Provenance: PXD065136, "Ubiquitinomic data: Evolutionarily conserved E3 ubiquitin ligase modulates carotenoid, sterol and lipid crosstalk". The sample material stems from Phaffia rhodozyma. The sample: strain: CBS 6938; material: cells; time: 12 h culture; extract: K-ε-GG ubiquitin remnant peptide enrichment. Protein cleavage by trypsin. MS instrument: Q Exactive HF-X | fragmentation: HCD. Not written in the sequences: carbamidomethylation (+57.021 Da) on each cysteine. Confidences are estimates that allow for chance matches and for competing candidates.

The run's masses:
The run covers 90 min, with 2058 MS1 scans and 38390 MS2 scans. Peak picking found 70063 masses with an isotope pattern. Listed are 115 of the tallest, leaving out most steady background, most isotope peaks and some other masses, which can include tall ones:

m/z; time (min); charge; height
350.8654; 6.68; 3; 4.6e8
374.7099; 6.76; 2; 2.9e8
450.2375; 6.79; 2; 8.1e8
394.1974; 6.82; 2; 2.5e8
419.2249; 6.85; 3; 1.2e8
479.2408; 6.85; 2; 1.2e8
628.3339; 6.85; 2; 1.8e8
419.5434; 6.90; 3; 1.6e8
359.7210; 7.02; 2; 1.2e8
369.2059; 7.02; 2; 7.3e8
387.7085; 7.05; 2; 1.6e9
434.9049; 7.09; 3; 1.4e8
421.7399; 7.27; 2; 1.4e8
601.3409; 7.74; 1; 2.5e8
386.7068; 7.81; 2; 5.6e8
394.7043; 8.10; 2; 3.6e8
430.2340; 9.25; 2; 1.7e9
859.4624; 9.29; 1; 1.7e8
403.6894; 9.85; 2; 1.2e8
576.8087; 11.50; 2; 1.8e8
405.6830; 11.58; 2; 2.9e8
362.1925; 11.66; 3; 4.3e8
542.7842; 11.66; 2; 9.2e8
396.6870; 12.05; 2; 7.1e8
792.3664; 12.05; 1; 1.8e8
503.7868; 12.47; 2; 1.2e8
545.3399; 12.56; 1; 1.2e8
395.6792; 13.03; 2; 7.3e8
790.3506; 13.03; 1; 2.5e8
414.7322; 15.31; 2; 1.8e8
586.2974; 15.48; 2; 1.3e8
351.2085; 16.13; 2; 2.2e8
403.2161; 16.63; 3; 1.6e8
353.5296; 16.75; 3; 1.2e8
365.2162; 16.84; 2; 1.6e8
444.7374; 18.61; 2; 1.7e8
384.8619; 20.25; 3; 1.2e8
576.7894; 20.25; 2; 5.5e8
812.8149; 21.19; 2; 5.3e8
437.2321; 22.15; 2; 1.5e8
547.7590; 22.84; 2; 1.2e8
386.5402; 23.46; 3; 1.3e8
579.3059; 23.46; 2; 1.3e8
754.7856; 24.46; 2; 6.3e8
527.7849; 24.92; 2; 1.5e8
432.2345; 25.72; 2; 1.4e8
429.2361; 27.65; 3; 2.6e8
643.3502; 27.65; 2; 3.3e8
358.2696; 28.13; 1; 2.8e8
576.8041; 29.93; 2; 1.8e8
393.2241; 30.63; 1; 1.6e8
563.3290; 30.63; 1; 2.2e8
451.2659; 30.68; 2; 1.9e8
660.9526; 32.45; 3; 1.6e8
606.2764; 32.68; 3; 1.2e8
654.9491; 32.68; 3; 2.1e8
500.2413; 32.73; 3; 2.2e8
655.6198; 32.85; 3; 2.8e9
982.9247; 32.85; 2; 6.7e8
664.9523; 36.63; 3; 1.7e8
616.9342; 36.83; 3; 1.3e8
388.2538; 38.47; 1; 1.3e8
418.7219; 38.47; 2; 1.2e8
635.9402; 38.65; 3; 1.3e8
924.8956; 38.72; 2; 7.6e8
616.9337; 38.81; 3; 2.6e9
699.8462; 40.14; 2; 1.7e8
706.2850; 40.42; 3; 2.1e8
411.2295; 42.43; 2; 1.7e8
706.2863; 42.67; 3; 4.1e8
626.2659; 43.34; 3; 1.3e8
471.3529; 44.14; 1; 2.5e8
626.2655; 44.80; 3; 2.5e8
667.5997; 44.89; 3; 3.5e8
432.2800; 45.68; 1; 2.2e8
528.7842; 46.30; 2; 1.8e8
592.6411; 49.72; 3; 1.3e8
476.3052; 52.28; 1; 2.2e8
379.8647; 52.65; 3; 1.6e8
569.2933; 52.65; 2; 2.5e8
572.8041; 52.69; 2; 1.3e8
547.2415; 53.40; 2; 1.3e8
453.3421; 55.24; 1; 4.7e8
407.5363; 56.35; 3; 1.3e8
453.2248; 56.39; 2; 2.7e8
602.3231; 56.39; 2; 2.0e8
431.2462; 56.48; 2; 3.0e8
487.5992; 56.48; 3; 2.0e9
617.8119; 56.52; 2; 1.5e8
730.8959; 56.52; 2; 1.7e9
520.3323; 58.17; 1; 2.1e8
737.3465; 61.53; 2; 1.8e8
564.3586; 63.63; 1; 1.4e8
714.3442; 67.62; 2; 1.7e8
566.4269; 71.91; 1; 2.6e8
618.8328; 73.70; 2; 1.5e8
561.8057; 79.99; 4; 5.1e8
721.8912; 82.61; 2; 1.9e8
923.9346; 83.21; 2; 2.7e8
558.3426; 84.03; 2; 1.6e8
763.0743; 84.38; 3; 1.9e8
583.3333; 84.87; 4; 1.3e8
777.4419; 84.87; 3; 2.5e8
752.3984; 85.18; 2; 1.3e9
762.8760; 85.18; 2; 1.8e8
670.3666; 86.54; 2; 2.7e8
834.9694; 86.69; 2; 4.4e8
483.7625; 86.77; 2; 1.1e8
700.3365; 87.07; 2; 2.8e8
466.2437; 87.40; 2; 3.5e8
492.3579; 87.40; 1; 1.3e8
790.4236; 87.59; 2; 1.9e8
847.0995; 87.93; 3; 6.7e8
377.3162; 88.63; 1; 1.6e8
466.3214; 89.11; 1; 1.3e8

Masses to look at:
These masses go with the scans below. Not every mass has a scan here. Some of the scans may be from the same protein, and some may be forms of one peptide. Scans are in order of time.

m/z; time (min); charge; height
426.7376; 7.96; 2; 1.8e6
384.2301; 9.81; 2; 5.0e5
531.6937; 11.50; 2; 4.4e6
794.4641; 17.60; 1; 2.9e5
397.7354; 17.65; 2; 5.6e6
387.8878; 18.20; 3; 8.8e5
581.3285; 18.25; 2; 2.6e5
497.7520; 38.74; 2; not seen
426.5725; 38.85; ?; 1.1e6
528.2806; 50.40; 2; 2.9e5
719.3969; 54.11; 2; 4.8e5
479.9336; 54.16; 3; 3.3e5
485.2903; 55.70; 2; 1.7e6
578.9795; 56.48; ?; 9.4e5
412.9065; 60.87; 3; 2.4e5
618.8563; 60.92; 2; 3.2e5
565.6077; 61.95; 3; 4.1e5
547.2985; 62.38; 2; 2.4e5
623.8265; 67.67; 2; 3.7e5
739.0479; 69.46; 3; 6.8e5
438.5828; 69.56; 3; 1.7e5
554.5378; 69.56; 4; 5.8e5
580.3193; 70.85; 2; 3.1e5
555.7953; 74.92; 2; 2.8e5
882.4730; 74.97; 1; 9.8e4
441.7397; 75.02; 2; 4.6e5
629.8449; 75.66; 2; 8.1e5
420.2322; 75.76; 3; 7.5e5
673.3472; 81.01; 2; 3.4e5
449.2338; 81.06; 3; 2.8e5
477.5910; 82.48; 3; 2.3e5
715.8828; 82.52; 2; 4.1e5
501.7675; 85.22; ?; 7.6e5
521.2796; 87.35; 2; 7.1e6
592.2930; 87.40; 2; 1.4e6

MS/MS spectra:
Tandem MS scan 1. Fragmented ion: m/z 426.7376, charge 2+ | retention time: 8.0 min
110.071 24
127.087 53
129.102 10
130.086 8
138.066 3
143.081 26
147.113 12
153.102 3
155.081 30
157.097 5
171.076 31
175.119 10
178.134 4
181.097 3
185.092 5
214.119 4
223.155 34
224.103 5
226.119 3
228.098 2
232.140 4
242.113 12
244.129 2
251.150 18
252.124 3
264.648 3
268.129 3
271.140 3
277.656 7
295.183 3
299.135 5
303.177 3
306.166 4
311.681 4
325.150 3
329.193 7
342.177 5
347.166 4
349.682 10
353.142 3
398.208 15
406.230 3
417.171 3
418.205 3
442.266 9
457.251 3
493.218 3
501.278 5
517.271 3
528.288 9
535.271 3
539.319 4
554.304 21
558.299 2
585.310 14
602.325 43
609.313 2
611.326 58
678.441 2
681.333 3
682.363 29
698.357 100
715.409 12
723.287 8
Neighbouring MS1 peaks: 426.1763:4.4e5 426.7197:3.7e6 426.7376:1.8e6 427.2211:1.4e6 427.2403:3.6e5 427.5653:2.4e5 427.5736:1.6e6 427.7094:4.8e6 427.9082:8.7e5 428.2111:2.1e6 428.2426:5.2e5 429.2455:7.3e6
Top candidate: HITAAPSR, probability 99%
Annotation: 175.119 = y_1, 501.278 = y_5, 602.325 = y_6, 715.409 = y_7, 251.150 = b_2, 342.177 = y_3-NH3, 223.155 = a_2, 226.119 = int. TAA-H2O, 244.129 = int. TAA, 110.071 = imm H

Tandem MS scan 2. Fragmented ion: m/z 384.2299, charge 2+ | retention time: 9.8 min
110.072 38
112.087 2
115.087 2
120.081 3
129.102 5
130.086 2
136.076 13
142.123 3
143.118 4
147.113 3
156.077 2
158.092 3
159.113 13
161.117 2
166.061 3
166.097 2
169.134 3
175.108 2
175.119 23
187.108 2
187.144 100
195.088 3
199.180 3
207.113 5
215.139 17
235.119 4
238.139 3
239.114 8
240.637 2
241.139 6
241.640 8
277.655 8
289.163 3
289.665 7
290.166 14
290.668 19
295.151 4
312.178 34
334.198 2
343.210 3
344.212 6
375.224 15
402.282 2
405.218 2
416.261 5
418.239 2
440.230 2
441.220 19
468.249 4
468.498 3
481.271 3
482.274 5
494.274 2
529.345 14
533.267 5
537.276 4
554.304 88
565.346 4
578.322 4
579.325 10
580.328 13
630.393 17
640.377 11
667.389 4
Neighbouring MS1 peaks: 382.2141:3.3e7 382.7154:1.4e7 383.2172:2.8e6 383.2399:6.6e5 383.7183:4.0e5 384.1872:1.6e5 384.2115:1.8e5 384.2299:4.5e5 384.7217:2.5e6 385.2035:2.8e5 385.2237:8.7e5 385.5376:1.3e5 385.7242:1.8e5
Top candidate: HTIAAVR, probability 98%
Annotation: 175.119 = y_1, 416.261 = y_4, 529.345 = y_5, 630.393 = y_6, 239.114 = b_2, 494.274 = b_5, 158.092 = y_1-NH3, 375.224 = prec-H2O++, 110.072 = imm H, 112.087 = imm R-NH3

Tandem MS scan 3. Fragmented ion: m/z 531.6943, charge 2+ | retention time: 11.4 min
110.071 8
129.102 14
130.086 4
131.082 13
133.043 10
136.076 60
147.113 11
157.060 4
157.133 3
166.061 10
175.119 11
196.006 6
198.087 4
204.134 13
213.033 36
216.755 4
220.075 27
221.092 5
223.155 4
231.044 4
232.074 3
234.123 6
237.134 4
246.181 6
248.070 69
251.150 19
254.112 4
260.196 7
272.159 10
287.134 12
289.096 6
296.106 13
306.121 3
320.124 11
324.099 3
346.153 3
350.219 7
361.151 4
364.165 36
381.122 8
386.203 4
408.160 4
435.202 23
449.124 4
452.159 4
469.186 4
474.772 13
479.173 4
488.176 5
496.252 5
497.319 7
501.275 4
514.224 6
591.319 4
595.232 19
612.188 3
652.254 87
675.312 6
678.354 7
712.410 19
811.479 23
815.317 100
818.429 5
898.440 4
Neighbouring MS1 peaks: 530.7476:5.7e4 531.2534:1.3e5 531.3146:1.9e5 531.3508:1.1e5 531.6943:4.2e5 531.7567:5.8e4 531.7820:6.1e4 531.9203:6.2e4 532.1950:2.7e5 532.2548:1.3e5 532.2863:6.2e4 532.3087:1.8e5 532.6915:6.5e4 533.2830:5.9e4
Top candidate: SCYGCACGK, probability 99%
Annotation: 147.113 = y_1, 204.134 = y_2, 364.165 = y_3, 435.202 = y_4, 595.232 = y_5, 652.254 = y_6, 815.317 = y_7, 408.160 = y_7++, 488.176 = y_8++, 248.070 = b_2, 129.102 = y_1-H2O, 130.086 = y_1-NH3, 346.153 = y_3-H2O, 220.075 = a_2, 221.092 = int. YG, 232.074 = int. CA, 289.096 = int. GCA, 296.106 = int. CY-CO, 324.099 = int. CY, 381.122 = int. CYG, 449.124 = int. GCAC, 452.159 = int. YGCA, 133.043 = imm C(cam), 136.076 = imm Y

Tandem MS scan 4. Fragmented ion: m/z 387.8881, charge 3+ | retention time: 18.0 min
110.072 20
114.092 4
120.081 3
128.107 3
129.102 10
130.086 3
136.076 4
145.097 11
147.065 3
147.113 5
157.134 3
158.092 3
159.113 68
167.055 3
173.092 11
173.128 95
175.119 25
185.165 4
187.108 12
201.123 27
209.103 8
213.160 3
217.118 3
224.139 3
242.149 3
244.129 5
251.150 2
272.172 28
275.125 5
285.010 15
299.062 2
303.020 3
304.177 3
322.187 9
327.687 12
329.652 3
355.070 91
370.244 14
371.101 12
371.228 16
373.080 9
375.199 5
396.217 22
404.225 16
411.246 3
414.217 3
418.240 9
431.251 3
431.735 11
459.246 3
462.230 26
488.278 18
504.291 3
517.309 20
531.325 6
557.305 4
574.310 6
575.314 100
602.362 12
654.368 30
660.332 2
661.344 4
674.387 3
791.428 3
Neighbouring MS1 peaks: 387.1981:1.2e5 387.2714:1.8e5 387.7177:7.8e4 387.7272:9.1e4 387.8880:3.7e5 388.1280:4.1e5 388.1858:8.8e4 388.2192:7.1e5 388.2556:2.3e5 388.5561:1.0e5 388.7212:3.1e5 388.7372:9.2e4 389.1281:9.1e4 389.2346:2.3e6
Top candidate: SVLAHHLGATR, probability 99%
Annotation: 175.119 = y_1, 404.225 = y_4, 517.309 = y_5, 654.368 = y_6, 327.687 = y_6++, 791.428 = y_7, 396.217 = y_7++, 431.735 = y_8++, 488.278 = y_9++, 187.108 = b_2, 371.228 = b_4, 158.092 = y_1-NH3, 159.113 = a_2, 242.149 = int. LGA, 322.187 = int. LAH, 459.246 = int. LAHH, 110.072 = imm H

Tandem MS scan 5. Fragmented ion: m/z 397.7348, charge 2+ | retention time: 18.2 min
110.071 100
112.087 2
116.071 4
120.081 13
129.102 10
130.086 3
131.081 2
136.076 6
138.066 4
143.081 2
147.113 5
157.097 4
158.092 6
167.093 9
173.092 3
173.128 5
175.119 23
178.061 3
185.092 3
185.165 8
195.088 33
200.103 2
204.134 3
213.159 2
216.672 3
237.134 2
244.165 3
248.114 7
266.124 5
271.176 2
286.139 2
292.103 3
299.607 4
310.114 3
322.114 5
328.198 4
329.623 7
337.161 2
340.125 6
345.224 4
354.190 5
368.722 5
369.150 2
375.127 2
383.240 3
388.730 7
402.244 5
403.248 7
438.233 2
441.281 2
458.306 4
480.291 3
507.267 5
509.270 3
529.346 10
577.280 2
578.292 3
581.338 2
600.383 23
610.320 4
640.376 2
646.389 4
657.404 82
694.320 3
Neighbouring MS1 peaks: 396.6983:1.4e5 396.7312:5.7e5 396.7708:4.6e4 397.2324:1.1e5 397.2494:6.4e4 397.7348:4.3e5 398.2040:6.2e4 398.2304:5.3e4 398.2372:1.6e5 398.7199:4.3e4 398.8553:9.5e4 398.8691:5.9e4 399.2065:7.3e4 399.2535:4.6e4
Top candidate: HGAALGLR, probability 99%
Annotation: 175.119 = y_1, 345.224 = y_3, 458.306 = y_4, 529.346 = y_5, 600.383 = y_6, 657.404 = y_7, 195.088 = b_2, 266.124 = b_3, 337.161 = b_4, 507.267 = b_6, 158.092 = y_1-NH3, 271.176 = y_2-NH3, 328.198 = y_3-NH3, 441.281 = y_4-NH3, 640.376 = y_7-NH3, 248.114 = b_3-H2O, 167.093 = a_2, 388.730 = prec-H2O++, 143.081 = int. AA, 200.103 = int. GAA, 110.071 = imm H, 112.087 = imm R-NH3

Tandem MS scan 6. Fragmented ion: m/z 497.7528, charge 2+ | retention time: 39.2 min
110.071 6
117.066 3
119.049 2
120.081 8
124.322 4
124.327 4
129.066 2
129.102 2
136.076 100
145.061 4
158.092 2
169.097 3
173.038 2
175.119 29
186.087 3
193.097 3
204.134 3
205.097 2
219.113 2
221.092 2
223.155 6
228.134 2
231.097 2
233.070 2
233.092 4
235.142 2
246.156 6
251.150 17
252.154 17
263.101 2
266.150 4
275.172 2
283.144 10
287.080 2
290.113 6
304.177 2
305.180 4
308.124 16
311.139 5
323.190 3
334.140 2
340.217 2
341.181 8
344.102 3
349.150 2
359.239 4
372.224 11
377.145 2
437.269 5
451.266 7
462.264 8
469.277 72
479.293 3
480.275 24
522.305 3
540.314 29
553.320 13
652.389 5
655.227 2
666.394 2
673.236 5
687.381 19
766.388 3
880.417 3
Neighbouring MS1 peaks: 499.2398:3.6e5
Top candidate: SGYFAPPAGK, probability 99%
Annotation: 204.134 = y_2, 275.172 = y_3, 372.224 = y_4, 469.277 = y_5, 235.142 = y_5++, 540.314 = y_6, 687.381 = y_7, 145.061 = b_2, 308.124 = b_3, 129.102 = y_1-H2O, 290.113 = b_3-H2O, 117.066 = a_2, 129.066 = int. AG, 169.097 = int. AP, 193.097 = int. GY-CO, 219.113 = int. FA, 221.092 = int. GY, 266.150 = int. APP, 283.144 = int. YF-CO, 311.139 = int. YF, 120.081 = imm F, 136.076 = imm Y

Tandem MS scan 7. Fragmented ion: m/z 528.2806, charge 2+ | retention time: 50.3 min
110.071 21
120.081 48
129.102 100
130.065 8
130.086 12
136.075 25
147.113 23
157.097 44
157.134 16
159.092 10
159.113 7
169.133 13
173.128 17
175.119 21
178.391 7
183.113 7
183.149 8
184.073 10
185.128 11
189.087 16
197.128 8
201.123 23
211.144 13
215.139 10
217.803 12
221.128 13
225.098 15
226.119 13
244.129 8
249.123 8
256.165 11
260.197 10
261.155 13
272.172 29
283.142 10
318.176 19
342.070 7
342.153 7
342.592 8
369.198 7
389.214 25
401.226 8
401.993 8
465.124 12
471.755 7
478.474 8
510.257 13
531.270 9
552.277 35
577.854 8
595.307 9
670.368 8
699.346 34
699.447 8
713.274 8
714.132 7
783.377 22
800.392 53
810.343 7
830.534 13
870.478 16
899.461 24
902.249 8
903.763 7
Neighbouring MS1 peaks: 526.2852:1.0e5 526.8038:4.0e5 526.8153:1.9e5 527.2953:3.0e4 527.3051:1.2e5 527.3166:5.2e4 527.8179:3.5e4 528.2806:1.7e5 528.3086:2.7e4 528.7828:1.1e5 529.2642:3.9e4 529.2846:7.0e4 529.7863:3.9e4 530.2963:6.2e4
Top candidate: GVVTFYAGNK, probability 99%
Annotation: 147.113 = y_1, 261.155 = y_2, 318.176 = y_3, 389.214 = y_4, 552.277 = y_5, 699.346 = y_6, 800.392 = y_7, 899.461 = y_8, 157.097 = b_2, 256.165 = b_3, 130.086 = y_1-NH3, 244.129 = y_2-NH3, 129.102 = a_2, 173.128 = int. VT-CO, 183.113 = int. VT-H2O, 201.123 = int. VT, 221.128 = int. TF-CO, 249.123 = int. TF, 120.081 = imm F, 136.075 = imm Y

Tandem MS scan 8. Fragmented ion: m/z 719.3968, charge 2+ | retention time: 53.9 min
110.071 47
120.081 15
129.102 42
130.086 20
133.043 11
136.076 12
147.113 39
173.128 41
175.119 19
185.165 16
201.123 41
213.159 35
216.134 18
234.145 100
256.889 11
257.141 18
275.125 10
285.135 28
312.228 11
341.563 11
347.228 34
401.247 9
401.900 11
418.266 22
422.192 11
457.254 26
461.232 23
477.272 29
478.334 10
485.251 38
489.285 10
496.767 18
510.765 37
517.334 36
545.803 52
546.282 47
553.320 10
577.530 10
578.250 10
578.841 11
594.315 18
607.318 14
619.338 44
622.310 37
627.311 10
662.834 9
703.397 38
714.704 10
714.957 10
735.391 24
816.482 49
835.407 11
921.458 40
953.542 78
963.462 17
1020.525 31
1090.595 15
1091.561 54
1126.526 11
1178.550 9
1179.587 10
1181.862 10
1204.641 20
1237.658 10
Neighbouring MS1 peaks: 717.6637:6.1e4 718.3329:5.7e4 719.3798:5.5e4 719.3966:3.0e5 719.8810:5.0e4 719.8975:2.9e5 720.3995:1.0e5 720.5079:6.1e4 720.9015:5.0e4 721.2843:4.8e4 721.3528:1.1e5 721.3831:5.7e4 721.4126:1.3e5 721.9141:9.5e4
Top candidate: TVFHHIADVALSK, probability 99%
Annotation: 147.113 = y_1, 234.145 = y_2, 347.228 = y_3, 418.266 = y_4, 517.334 = y_5, 703.397 = y_7, 816.482 = y_8, 953.542 = y_9, 477.272 = y_9++, 1090.595 = y_10, 545.803 = y_10++, 1237.658 = y_11, 619.338 = y_11++, 201.123 = b_2, 485.251 = b_4, 622.310 = b_5, 735.391 = b_6, 921.458 = b_8, 461.232 = b_8++, 1020.525 = b_9, 510.765 = b_9++, 1091.561 = b_10, 546.282 = b_10++, 1204.641 = b_11, 129.102 = y_1-H2O, 130.086 = y_1-NH3, 216.134 = y_2-H2O, 173.128 = a_2, 457.254 = a_4, 594.315 = a_5, 257.141 = int. FH-CO, 275.125 = int. HH, 285.135 = int. FH, 422.192 = int. FHH, 110.071 = imm H, 120.081 = imm F

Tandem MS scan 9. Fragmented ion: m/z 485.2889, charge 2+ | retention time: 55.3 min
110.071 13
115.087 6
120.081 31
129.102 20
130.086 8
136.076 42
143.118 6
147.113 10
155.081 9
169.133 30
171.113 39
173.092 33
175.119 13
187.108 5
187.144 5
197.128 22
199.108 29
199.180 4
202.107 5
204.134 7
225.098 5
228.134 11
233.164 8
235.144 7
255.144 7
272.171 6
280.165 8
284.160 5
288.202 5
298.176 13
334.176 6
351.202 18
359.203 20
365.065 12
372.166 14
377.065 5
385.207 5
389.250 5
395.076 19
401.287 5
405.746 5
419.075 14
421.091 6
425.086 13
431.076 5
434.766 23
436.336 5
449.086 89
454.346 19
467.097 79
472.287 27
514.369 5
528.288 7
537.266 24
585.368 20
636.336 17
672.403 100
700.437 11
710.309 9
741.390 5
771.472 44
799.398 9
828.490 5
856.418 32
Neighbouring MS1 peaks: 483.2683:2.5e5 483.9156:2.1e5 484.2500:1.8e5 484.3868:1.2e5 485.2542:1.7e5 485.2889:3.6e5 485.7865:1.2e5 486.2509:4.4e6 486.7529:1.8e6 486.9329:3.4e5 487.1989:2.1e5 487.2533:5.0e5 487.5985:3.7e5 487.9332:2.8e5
Top candidate: TPVSLLSPR, probability 99%
Annotation: 175.119 = y_1, 272.171 = y_2, 359.203 = y_3, 472.287 = y_4, 585.368 = y_5, 672.403 = y_6, 771.472 = y_7, 434.766 = y_8++, 199.108 = b_2, 298.176 = b_3, 385.207 = b_4, 255.144 = y_2-NH3, 228.134 = y_4-NH3++, 280.165 = b_3-H2O, 171.113 = a_2, 284.160 = int. PVS
Probably mixed in: IGYVGEFGK [z=2] - 147.113 = y_1, 204.134 = y_2, 334.176 = b_3, 351.202 = y_3, 537.266 = y_5, 636.336 = y_6, 799.398 = y_7, 856.418 = y_8

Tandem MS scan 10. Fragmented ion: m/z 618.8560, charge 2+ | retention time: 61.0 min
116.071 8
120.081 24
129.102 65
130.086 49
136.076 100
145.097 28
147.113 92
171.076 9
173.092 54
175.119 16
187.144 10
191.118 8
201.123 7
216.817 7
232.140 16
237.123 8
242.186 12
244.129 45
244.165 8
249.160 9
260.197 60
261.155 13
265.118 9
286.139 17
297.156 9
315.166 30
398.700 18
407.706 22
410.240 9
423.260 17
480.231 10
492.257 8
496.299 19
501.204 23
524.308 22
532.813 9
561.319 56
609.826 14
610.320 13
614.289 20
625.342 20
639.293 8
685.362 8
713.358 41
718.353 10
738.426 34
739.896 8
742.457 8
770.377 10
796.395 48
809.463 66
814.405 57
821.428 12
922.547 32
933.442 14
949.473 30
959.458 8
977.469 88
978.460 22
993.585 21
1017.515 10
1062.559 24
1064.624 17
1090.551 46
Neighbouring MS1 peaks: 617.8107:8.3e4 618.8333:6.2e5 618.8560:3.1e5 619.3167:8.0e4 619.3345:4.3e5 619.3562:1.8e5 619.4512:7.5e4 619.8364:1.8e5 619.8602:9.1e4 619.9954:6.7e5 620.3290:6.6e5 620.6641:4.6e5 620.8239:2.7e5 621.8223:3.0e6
Top candidate: TAAALALEHIAR, probability 99%
Annotation: 175.119 = y_1, 496.299 = y_4, 625.342 = y_5, 738.426 = y_6, 809.463 = y_7, 922.547 = y_8, 993.585 = y_9, 1064.624 = y_10, 532.813 = y_10++, 173.092 = b_2, 244.129 = b_3, 315.166 = b_4, 297.156 = b_4-H2O, 410.240 = b_5-H2O, 145.097 = a_2
Probably mixed in: DRNDLVTYLK [z=2] - 147.113 = y_1, 260.197 = y_2, 423.260 = y_3, 501.204 = b_4, 524.308 = y_4, 614.289 = b_5, 713.358 = b_6, 814.405 = b_7, 977.469 = b_8, 1090.551 = b_9

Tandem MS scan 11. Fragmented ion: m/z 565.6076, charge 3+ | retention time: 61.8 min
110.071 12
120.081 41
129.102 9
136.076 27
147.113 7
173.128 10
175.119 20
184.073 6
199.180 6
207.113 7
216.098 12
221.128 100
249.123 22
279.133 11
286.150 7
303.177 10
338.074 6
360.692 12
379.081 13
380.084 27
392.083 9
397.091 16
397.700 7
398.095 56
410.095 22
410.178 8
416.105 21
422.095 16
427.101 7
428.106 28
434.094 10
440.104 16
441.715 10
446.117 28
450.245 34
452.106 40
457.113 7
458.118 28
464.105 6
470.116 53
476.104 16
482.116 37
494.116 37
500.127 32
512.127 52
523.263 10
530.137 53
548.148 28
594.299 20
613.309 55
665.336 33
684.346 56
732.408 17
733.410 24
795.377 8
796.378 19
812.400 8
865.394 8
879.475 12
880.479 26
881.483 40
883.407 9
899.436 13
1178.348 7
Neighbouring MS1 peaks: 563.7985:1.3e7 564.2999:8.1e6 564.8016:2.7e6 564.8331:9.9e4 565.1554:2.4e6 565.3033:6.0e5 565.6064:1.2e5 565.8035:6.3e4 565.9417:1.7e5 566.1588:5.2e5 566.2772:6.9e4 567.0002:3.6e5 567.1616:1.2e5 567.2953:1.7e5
Top candidate: SNAHLAAMSQAYFQR, probability 99%
Annotation: 175.119 = y_1, 303.177 = y_2, 450.245 = y_3, 613.309 = y_4, 684.346 = y_5, 812.400 = y_6, 899.436 = y_7, 410.178 = b_4, 523.263 = b_5, 594.299 = b_6, 665.336 = b_7, 796.378 = b_8, 883.407 = b_9, 286.150 = y_2-NH3, 795.377 = y_6-NH3, 184.073 = b_2-H2O, 865.394 = b_9-H2O, 110.071 = imm H, 120.081 = imm F, 136.076 = imm Y

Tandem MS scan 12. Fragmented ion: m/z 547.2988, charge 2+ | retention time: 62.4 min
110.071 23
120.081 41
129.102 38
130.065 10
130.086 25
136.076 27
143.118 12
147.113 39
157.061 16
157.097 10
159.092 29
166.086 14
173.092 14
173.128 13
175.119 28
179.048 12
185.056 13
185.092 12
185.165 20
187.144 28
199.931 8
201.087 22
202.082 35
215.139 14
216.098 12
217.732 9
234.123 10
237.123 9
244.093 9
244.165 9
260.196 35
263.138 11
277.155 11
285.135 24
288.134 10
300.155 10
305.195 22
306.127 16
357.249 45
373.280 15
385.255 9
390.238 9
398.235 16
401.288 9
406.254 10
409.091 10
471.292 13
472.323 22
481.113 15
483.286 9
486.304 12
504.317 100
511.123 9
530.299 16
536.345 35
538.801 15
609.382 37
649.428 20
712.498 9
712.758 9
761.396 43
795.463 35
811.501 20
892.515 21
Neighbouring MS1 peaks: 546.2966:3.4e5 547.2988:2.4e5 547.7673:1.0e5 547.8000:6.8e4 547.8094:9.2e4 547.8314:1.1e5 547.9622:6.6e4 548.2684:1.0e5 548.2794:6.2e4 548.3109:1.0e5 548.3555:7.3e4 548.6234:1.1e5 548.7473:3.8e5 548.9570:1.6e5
Top candidate: SNNEIYLLK, probability 99%
Annotation: 147.113 = y_1, 260.196 = y_2, 373.280 = y_3, 536.345 = y_4, 649.428 = y_5, 892.515 = y_7, 202.082 = b_2, 129.102 = y_1-H2O, 130.086 = y_1-NH3, 185.056 = b_2-NH3, 288.134 = a_3, 390.238 = int. IYL, 136.076 = imm Y

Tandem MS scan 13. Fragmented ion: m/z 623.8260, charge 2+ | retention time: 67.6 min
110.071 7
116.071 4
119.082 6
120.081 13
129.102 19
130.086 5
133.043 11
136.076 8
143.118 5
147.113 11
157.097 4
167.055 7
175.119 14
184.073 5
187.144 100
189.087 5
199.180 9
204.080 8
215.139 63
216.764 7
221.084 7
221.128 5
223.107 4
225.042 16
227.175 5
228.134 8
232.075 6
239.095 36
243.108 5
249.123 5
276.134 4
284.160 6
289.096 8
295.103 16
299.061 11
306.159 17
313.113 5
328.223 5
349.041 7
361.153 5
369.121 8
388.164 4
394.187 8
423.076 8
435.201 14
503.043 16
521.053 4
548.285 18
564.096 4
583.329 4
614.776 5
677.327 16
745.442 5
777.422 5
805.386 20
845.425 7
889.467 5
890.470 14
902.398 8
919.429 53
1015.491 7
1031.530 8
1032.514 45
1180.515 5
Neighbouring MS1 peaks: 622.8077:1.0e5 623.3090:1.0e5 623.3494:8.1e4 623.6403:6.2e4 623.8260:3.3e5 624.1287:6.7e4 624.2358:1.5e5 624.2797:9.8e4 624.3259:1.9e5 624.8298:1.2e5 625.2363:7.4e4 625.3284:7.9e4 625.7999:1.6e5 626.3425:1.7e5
Top candidate: TLLNQEIEMR, probability 99%
Annotation: 175.119 = y_1, 306.159 = y_2, 435.201 = y_3, 548.285 = y_4, 677.327 = y_5, 805.386 = y_6, 919.429 = y_7, 1032.514 = y_8, 215.139 = b_2, 328.223 = b_3, 394.187 = y_6-H2O++, 902.398 = y_7-NH3, 1015.491 = y_8-NH3, 187.144 = a_2, 199.180 = int. LL-CO, 227.175 = int. LL, 228.134 = int. LN, 243.108 = int. NQ

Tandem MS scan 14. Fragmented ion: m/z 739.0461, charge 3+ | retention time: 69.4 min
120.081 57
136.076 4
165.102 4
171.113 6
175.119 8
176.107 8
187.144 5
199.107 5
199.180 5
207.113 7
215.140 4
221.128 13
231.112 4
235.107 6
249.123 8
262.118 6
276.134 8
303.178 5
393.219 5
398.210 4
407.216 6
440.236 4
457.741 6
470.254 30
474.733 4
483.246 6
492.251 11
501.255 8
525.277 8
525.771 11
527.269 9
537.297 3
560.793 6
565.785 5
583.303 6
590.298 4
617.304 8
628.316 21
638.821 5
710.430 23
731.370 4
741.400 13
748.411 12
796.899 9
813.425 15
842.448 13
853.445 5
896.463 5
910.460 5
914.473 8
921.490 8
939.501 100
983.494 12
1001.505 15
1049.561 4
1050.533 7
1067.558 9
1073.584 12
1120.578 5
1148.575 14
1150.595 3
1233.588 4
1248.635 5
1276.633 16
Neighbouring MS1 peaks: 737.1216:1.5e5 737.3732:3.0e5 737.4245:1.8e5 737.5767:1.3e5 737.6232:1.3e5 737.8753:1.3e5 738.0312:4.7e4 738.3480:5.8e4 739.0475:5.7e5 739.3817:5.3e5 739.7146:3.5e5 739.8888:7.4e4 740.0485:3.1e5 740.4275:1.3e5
Top candidate: TPFRDPVTSFQPTLTSHQR, probability 99%
Annotation: 175.119 = y_1, 303.178 = y_2, 440.236 = y_3, 527.269 = y_4, 628.316 = y_5, 741.400 = y_6, 842.448 = y_7, 939.501 = y_8, 470.254 = y_8++, 1067.558 = y_9, 199.107 = b_2, 617.304 = b_5, 813.425 = b_7, 407.216 = b_7++, 914.473 = b_8, 457.741 = b_8++, 1001.505 = b_9, 501.255 = b_9++, 1148.575 = b_10, 1276.633 = b_11, 638.821 = b_11++, 921.490 = y_8-H2O, 1050.533 = y_9-NH3, 525.277 = y_9-H2O++, 525.771 = y_9-NH3++, 398.210 = b_7-H2O++, 896.463 = b_8-H2O, 983.494 = b_9-H2O, 492.251 = b_9-H2O++, 565.785 = b_10-H2O++, 171.113 = a_2, 1120.578 = a_10, 1248.635 = a_11, 187.144 = int. TL-CO, 207.113 = int. SF-CO, 215.140 = int. TL, 235.107 = int. SF, 276.134 = int. FQ, 120.081 = imm F

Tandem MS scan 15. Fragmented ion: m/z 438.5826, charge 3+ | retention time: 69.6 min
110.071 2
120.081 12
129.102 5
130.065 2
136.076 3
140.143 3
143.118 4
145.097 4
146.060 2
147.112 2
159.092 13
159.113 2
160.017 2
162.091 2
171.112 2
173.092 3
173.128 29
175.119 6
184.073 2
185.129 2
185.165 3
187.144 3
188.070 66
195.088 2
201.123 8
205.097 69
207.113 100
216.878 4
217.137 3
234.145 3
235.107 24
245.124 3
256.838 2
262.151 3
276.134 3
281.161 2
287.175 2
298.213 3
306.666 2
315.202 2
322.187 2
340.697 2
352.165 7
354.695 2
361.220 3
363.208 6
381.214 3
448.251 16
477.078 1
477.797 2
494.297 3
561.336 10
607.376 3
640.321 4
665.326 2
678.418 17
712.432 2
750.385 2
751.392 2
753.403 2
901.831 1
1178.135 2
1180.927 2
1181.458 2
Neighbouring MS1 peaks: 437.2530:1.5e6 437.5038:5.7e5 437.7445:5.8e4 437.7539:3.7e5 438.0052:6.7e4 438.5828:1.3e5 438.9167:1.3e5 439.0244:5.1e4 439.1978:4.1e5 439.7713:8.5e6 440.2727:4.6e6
Top candidate: GLGHQFLLSVSR, probability 90%
Annotation: 175.119 = y_1, 262.151 = y_2, 361.220 = y_3, 448.251 = y_4, 561.336 = y_5, 171.112 = b_2, 640.321 = b_6, 753.403 = b_7, 245.124 = y_2-NH3, 143.118 = a_2, 110.071 = imm H, 120.081 = imm F

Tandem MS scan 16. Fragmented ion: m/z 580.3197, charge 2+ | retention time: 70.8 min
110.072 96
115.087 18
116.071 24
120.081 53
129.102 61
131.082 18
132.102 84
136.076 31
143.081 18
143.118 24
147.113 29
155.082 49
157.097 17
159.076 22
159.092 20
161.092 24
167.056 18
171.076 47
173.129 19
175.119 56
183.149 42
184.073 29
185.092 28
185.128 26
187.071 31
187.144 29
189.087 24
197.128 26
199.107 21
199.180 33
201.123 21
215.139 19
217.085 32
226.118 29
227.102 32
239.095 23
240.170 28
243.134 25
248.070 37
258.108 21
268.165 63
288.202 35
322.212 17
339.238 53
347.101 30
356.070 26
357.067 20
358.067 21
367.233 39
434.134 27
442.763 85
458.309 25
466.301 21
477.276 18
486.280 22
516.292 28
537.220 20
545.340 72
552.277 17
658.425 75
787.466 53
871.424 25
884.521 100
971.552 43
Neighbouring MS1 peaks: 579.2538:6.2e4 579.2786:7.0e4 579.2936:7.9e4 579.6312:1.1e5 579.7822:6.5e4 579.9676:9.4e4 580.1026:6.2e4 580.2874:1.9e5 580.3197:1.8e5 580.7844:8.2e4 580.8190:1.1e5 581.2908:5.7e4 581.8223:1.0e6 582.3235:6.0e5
Top candidate: TSSPELSGLLR, probability 99%
Annotation: 175.119 = y_1, 288.202 = y_2, 458.309 = y_4, 545.340 = y_5, 658.425 = y_6, 787.466 = y_7, 884.521 = y_8, 442.763 = y_8++, 971.552 = y_9, 486.280 = y_9++, 189.087 = b_2, 477.276 = y_9-H2O++, 171.076 = b_2-H2O, 258.108 = b_3-H2O, 161.092 = a_2

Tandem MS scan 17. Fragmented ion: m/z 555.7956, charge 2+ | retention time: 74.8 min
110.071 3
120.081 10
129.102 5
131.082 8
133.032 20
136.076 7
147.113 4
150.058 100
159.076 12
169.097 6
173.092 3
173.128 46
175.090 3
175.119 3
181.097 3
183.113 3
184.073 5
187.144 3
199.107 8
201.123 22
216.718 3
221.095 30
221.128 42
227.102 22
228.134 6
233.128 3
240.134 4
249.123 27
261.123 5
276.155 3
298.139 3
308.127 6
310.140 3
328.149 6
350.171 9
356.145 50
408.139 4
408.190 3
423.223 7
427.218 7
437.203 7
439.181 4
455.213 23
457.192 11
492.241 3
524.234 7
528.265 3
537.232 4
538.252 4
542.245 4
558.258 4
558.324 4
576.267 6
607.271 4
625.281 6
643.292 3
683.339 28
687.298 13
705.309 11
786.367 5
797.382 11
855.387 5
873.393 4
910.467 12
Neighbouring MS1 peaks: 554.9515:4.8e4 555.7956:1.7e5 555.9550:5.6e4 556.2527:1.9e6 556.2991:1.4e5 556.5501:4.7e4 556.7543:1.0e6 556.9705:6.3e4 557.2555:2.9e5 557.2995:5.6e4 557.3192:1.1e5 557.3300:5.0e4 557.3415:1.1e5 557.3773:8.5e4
Top candidate: SLLNPYFEK, probability 99%
Annotation: 147.113 = y_1, 276.155 = y_2, 423.223 = y_3, 683.339 = y_5, 797.382 = y_6, 910.467 = y_7, 201.123 = b_2, 129.102 = y_1-H2O, 183.113 = b_2-H2O, 173.128 = a_2, 408.190 = int. PYF, 537.232 = int. PYFE, 120.081 = imm F, 136.076 = imm Y

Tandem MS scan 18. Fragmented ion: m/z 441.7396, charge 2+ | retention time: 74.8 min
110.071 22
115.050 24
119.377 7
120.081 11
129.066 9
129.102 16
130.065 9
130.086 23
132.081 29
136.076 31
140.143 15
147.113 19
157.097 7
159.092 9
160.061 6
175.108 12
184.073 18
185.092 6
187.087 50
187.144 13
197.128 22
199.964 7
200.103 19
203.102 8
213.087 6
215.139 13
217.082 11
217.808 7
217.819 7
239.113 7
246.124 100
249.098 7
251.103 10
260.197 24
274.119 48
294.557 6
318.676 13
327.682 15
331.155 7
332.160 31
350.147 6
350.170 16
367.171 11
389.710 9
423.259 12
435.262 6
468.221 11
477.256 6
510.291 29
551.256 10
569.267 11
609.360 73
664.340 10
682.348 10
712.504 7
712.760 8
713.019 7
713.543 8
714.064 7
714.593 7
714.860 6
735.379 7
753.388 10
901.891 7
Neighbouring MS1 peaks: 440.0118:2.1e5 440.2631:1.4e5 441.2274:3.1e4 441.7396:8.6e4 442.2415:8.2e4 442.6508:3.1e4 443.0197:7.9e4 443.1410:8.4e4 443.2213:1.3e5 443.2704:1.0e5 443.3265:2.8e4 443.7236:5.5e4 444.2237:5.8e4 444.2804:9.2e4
Top candidate: SWVSYLK, probability 99%
Annotation: 147.113 = y_1, 260.197 = y_2, 423.259 = y_3, 510.291 = y_4, 609.360 = y_5, 274.119 = b_2, 129.102 = y_1-H2O, 130.086 = y_1-NH3, 389.710 = y_6-NH3++, 246.124 = a_2, 332.160 = int. VSY-H2O, 350.170 = int. VSY, 136.076 = imm Y, 159.092 = imm W

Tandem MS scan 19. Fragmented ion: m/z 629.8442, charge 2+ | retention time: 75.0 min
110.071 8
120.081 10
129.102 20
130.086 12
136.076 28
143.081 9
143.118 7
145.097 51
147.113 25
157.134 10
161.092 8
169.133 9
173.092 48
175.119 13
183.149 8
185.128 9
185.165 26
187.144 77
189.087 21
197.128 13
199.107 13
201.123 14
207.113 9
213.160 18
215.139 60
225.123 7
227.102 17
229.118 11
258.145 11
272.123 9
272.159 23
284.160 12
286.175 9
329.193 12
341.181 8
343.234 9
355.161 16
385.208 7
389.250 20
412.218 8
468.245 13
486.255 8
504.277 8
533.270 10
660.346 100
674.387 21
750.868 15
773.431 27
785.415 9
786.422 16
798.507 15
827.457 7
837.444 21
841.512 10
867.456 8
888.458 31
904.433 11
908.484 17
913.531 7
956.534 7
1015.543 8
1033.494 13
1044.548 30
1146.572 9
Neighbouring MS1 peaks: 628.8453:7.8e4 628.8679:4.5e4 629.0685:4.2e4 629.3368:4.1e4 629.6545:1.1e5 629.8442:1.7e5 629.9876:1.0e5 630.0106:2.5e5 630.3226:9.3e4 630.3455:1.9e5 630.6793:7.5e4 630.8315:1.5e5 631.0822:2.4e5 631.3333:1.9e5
Top candidate: TLGVDIPAYPGR, probability 99%
Annotation: 175.119 = y_1, 329.193 = y_3, 660.346 = y_6, 773.431 = y_7, 888.458 = y_8, 1044.548 = y_10, 215.139 = b_2, 272.159 = b_3, 486.255 = b_5, 197.128 = b_2-H2O, 468.245 = b_5-H2O, 187.144 = a_2, 272.123 = int. GVD, 385.208 = int. LGVD, 136.076 = imm Y

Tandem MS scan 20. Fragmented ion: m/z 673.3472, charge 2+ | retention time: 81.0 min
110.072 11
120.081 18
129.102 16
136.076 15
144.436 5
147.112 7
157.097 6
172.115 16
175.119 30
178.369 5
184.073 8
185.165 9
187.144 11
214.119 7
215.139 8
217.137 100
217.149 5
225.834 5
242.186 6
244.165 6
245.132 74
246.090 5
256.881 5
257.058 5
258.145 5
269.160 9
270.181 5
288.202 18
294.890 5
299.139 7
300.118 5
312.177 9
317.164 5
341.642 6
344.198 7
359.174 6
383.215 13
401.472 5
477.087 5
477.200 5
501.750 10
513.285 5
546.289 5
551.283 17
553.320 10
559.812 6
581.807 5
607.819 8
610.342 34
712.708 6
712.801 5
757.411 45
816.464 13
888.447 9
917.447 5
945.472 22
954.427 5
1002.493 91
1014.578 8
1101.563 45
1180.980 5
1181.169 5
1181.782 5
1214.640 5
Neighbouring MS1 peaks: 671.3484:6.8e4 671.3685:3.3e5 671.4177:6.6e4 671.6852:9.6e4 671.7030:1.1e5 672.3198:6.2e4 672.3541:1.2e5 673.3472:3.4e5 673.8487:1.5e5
Top candidate: MLVGGMFGGLAHR, probability 99%
Annotation: 175.119 = y_1, 312.177 = y_2, 383.215 = y_3, 553.320 = y_5, 610.342 = y_6, 757.411 = y_7, 888.447 = y_8, 945.472 = y_9, 1002.493 = y_10, 501.750 = y_10++, 1101.563 = y_11, 551.283 = y_11++, 1214.640 = y_12, 245.132 = b_2, 344.198 = b_3, 217.137 = a_2, 129.102 = int. VG-CO, 157.097 = int. VG, 214.119 = int. VGG, 246.090 = int. GGM, 270.181 = int. LVG, 110.072 = imm H, 120.081 = imm F

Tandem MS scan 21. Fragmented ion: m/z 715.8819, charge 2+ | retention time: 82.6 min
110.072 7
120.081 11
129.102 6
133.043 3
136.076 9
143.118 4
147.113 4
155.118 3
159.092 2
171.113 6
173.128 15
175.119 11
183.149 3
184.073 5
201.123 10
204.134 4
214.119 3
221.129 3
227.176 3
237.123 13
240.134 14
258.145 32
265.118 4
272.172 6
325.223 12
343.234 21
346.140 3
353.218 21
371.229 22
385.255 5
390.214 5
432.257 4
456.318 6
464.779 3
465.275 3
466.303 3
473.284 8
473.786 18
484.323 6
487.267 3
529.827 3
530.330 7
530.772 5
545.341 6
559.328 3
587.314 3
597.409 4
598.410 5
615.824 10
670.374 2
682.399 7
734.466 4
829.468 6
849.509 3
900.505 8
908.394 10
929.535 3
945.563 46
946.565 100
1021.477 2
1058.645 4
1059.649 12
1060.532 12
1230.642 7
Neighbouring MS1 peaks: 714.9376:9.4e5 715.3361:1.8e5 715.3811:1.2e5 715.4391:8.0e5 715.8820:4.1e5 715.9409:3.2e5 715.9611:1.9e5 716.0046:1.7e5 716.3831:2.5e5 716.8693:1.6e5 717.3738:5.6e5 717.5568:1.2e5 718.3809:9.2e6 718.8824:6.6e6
Top candidate: SIGLCAFHLTGVR, probability 99%
Annotation: 175.119 = y_1, 432.257 = y_4, 545.341 = y_5, 682.399 = y_6, 829.468 = y_7, 900.505 = y_8, 1060.532 = y_9, 530.772 = y_9++, 587.314 = y_10++, 1230.642 = y_11, 615.824 = y_11++, 201.123 = b_2, 258.145 = b_3, 371.229 = b_4, 240.134 = b_3-H2O, 353.218 = b_4-H2O, 173.128 = a_2, 343.234 = a_4, 110.072 = imm H, 120.081 = imm F, 133.043 = imm C(cam)

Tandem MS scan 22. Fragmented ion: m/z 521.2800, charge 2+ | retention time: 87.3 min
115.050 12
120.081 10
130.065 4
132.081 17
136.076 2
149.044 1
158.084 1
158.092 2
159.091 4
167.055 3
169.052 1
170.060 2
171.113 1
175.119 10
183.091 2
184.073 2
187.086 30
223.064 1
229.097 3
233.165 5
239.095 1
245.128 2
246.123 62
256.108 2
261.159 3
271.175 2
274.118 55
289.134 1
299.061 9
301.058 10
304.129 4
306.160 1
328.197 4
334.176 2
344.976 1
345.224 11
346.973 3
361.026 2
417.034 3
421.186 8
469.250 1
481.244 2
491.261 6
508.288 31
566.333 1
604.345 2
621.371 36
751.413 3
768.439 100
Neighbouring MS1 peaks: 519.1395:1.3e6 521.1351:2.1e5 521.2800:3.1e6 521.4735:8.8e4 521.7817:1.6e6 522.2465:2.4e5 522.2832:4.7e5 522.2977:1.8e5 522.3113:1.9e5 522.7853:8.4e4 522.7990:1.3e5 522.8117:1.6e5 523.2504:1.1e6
Top candidate: SWFLYGLR, probability 99%
Annotation: 175.119 = y_1, 345.224 = y_3, 508.288 = y_4, 621.371 = y_5, 768.439 = y_6, 274.118 = b_2, 421.186 = b_3, 158.092 = y_1-NH3, 271.175 = y_2-NH3, 328.197 = y_3-NH3, 491.261 = y_4-NH3, 604.345 = y_5-NH3, 751.413 = y_6-NH3, 469.250 = y_7-NH3++, 256.108 = b_2-H2O, 246.123 = a_2, 171.113 = int. GL, 233.165 = int. FL-CO, 261.159 = int. FL, 334.176 = int. LYG, 481.244 = int. FLYG, 120.081 = imm F, 136.076 = imm Y, 159.091 = imm W

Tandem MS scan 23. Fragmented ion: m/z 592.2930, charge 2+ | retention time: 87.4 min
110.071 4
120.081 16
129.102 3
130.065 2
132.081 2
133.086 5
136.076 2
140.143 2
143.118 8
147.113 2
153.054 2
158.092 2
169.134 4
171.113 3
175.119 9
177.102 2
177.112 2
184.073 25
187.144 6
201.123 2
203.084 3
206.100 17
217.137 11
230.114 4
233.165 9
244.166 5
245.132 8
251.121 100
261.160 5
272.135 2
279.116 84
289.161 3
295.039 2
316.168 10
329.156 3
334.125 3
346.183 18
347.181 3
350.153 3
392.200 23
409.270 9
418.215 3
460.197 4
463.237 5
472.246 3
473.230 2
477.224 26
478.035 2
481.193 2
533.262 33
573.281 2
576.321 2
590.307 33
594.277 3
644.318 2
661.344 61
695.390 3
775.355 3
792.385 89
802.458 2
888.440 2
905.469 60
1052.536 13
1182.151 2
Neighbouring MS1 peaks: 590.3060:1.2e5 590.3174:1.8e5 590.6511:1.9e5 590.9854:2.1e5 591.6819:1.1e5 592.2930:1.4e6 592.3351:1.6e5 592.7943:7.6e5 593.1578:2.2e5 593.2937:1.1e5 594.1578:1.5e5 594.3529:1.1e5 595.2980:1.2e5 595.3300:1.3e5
Top candidate: MFIMALMGNR, probability 99%
Annotation: 175.119 = y_1, 289.161 = y_2, 346.183 = y_3, 477.224 = y_4, 590.307 = y_5, 661.344 = y_6, 792.385 = y_7, 905.469 = y_8, 1052.536 = y_9, 279.116 = b_2, 392.200 = b_3, 594.277 = b_5, 158.092 = y_1-NH3, 272.135 = y_2-NH3, 329.156 = y_3-NH3, 460.197 = y_4-NH3, 573.281 = y_5-NH3, 644.318 = y_6-NH3, 775.355 = y_7-NH3, 888.440 = y_8-NH3, 251.121 = a_2, 203.084 = int. MA, 217.137 = int. IM-CO, 233.165 = int. FI-CO, 245.132 = int. IM, 261.160 = int. FI, 316.168 = int. IMA, 463.237 = int. FIMA, 120.081 = imm F

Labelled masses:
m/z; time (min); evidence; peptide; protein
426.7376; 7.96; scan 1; HITAAPSR; Transcription regulator HTH, APSES-type DNA-binding domain (A0A0F7SIS1)
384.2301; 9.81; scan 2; HTIAAVR; TATA-binding protein-associated factor mot1 (A0A0F7SPY1)
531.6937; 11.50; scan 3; SCYGCACGK; Vacuolar sorting protein Vps3844 C-terminal domain-containing protein (A0A0F7SN22)
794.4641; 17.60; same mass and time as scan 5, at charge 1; HGAALGLR; TATA-binding protein-associated factor mot1 (A0A0F7SPY1)
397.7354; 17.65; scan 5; HGAALGLR; TATA-binding protein-associated factor mot1 (A0A0F7SPY1)
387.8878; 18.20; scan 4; SVLAHHLGATR; Vacuolar sorting protein Vps3844 C-terminal domain-containing protein (A0A0F7SN22)
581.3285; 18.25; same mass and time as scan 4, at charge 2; SVLAHHLGATR; Vacuolar sorting protein Vps3844 C-terminal domain-containing protein (A0A0F7SN22)
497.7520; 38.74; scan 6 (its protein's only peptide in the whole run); SGYFAPPAGK; Uncharacterized protein (A0A0F7SIH4) (rests on one peptide)
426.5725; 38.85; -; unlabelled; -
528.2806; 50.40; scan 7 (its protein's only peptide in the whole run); GVVTFYAGNK; Methylenetetrahydrofolate reductase (A0A0F7SIA3) (rests on one peptide)
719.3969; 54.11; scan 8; TVFHHIADVALSK; Transcription regulator HTH, APSES-type DNA-binding domain (A0A0F7SIS1)
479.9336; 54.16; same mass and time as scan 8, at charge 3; TVFHHIADVALSK; Transcription regulator HTH, APSES-type DNA-binding domain (A0A0F7SIS1)
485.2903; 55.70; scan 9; TPVSLLSPR; Negative regulator of Ofd1/Enhancer of translation termination 1 (A0A0F7SUA6)
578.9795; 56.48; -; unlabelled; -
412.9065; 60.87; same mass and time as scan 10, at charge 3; TAAALALEHIAR; TATA-binding protein-associated factor mot1 (A0A0F7SPY1)
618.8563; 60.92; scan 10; TAAALALEHIAR; TATA-binding protein-associated factor mot1 (A0A0F7SPY1)
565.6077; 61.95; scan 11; SNAHLAAMSQAYFQR; Annexin (A0A0F7SIG0)
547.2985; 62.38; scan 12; SNNEIYLLK; Annexin (A0A0F7SIG0)
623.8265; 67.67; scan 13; TLLNQEIEMR; Transcription regulator HTH, APSES-type DNA-binding domain (A0A0F7SIS1)
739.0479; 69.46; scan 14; TPFRDPVTSFQPTLTSHQR; Negative regulator of Ofd1/Enhancer of translation termination 1 (A0A0F7SUA6)
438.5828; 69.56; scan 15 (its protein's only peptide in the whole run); GLGHQFLLSVSR; Predicted GTP-binding protein (ODN superfamily) (A0A0F7SX44) (rests on one peptide)
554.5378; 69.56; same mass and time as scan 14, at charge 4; TPFRDPVTSFQPTLTSHQR; Negative regulator of Ofd1/Enhancer of translation termination 1 (A0A0F7SUA6)
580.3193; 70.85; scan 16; TSSPELSGLLR; TATA-binding protein-associated factor mot1 (A0A0F7SPY1)
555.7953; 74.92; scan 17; SLLNPYFEK; Vacuolar sorting protein Vps3844 C-terminal domain-containing protein (A0A0F7SN22)
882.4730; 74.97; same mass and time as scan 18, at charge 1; SWVSYLK; Predicted UDP-galactose transporter (A0A0F7SLV4)
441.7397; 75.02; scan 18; SWVSYLK; Predicted UDP-galactose transporter (A0A0F7SLV4)
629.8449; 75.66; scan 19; TLGVDIPAYPGR; Predicted UDP-galactose transporter (A0A0F7SLV4)
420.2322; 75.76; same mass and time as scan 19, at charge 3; TLGVDIPAYPGR; Predicted UDP-galactose transporter (A0A0F7SLV4)
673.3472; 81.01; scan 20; MLVGGMFGGLAHR; Vacuolar sorting protein Vps3844 C-terminal domain-containing protein (A0A0F7SN22)
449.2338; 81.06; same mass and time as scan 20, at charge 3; MLVGGMFGGLAHR; Vacuolar sorting protein Vps3844 C-terminal domain-containing protein (A0A0F7SN22)
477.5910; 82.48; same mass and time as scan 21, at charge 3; SIGLCAFHLTGVR; Predicted UDP-galactose transporter (A0A0F7SLV4)
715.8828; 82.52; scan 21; SIGLCAFHLTGVR; Predicted UDP-galactose transporter (A0A0F7SLV4)
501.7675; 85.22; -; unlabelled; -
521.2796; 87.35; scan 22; SWFLYGLR; Annexin (A0A0F7SIG0)
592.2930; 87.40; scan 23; MFIMALMGNR; Annexin (A0A0F7SIG0)

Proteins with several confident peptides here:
- Scans 1, 8 and 13: 3 peptides of Transcription regulator HTH, APSES-type DNA-binding domain (A0A0F7SIS1, Phaffia rhodozyma). These scans cover residues 126-133, 432-444 and 745-754 of its 878 residues.
- Scans 2, 5, 10 and 16: 4 peptides of TATA-binding protein-associated factor mot1 (A0A0F7SPY1, Phaffia rhodozyma). These scans cover residues 111-122, 445-452, 718-724 and 1044-1054 of its 2037 residues.
- Scans 3, 4, 17 and 20: 4 peptides of Vacuolar sorting protein Vps3844 C-terminal domain-containing protein (A0A0F7SN22, Phaffia rhodozyma). These scans cover residues 54-64, 81-93, 133-141 and 323-331 of its 397 residues.
- Scans 9 and 14: 2 peptides of Negative regulator of Ofd1/Enhancer of translation termination 1 (A0A0F7SUA6, Phaffia rhodozyma). These scans cover residues 317-325 and 359-377 of its 584 residues.
- Scans 11, 12, 22 and 23: 4 peptides of Annexin (A0A0F7SIG0, Phaffia rhodozyma). These scans cover residues 478-485, 521-529, 555-564 and 605-619 of its 725 residues.
- Scans 18, 19 and 21: 3 peptides of Predicted UDP-galactose transporter (A0A0F7SLV4, Phaffia rhodozyma). These scans cover residues 628-634, 647-659 and 1057-1068 of its 1341 residues.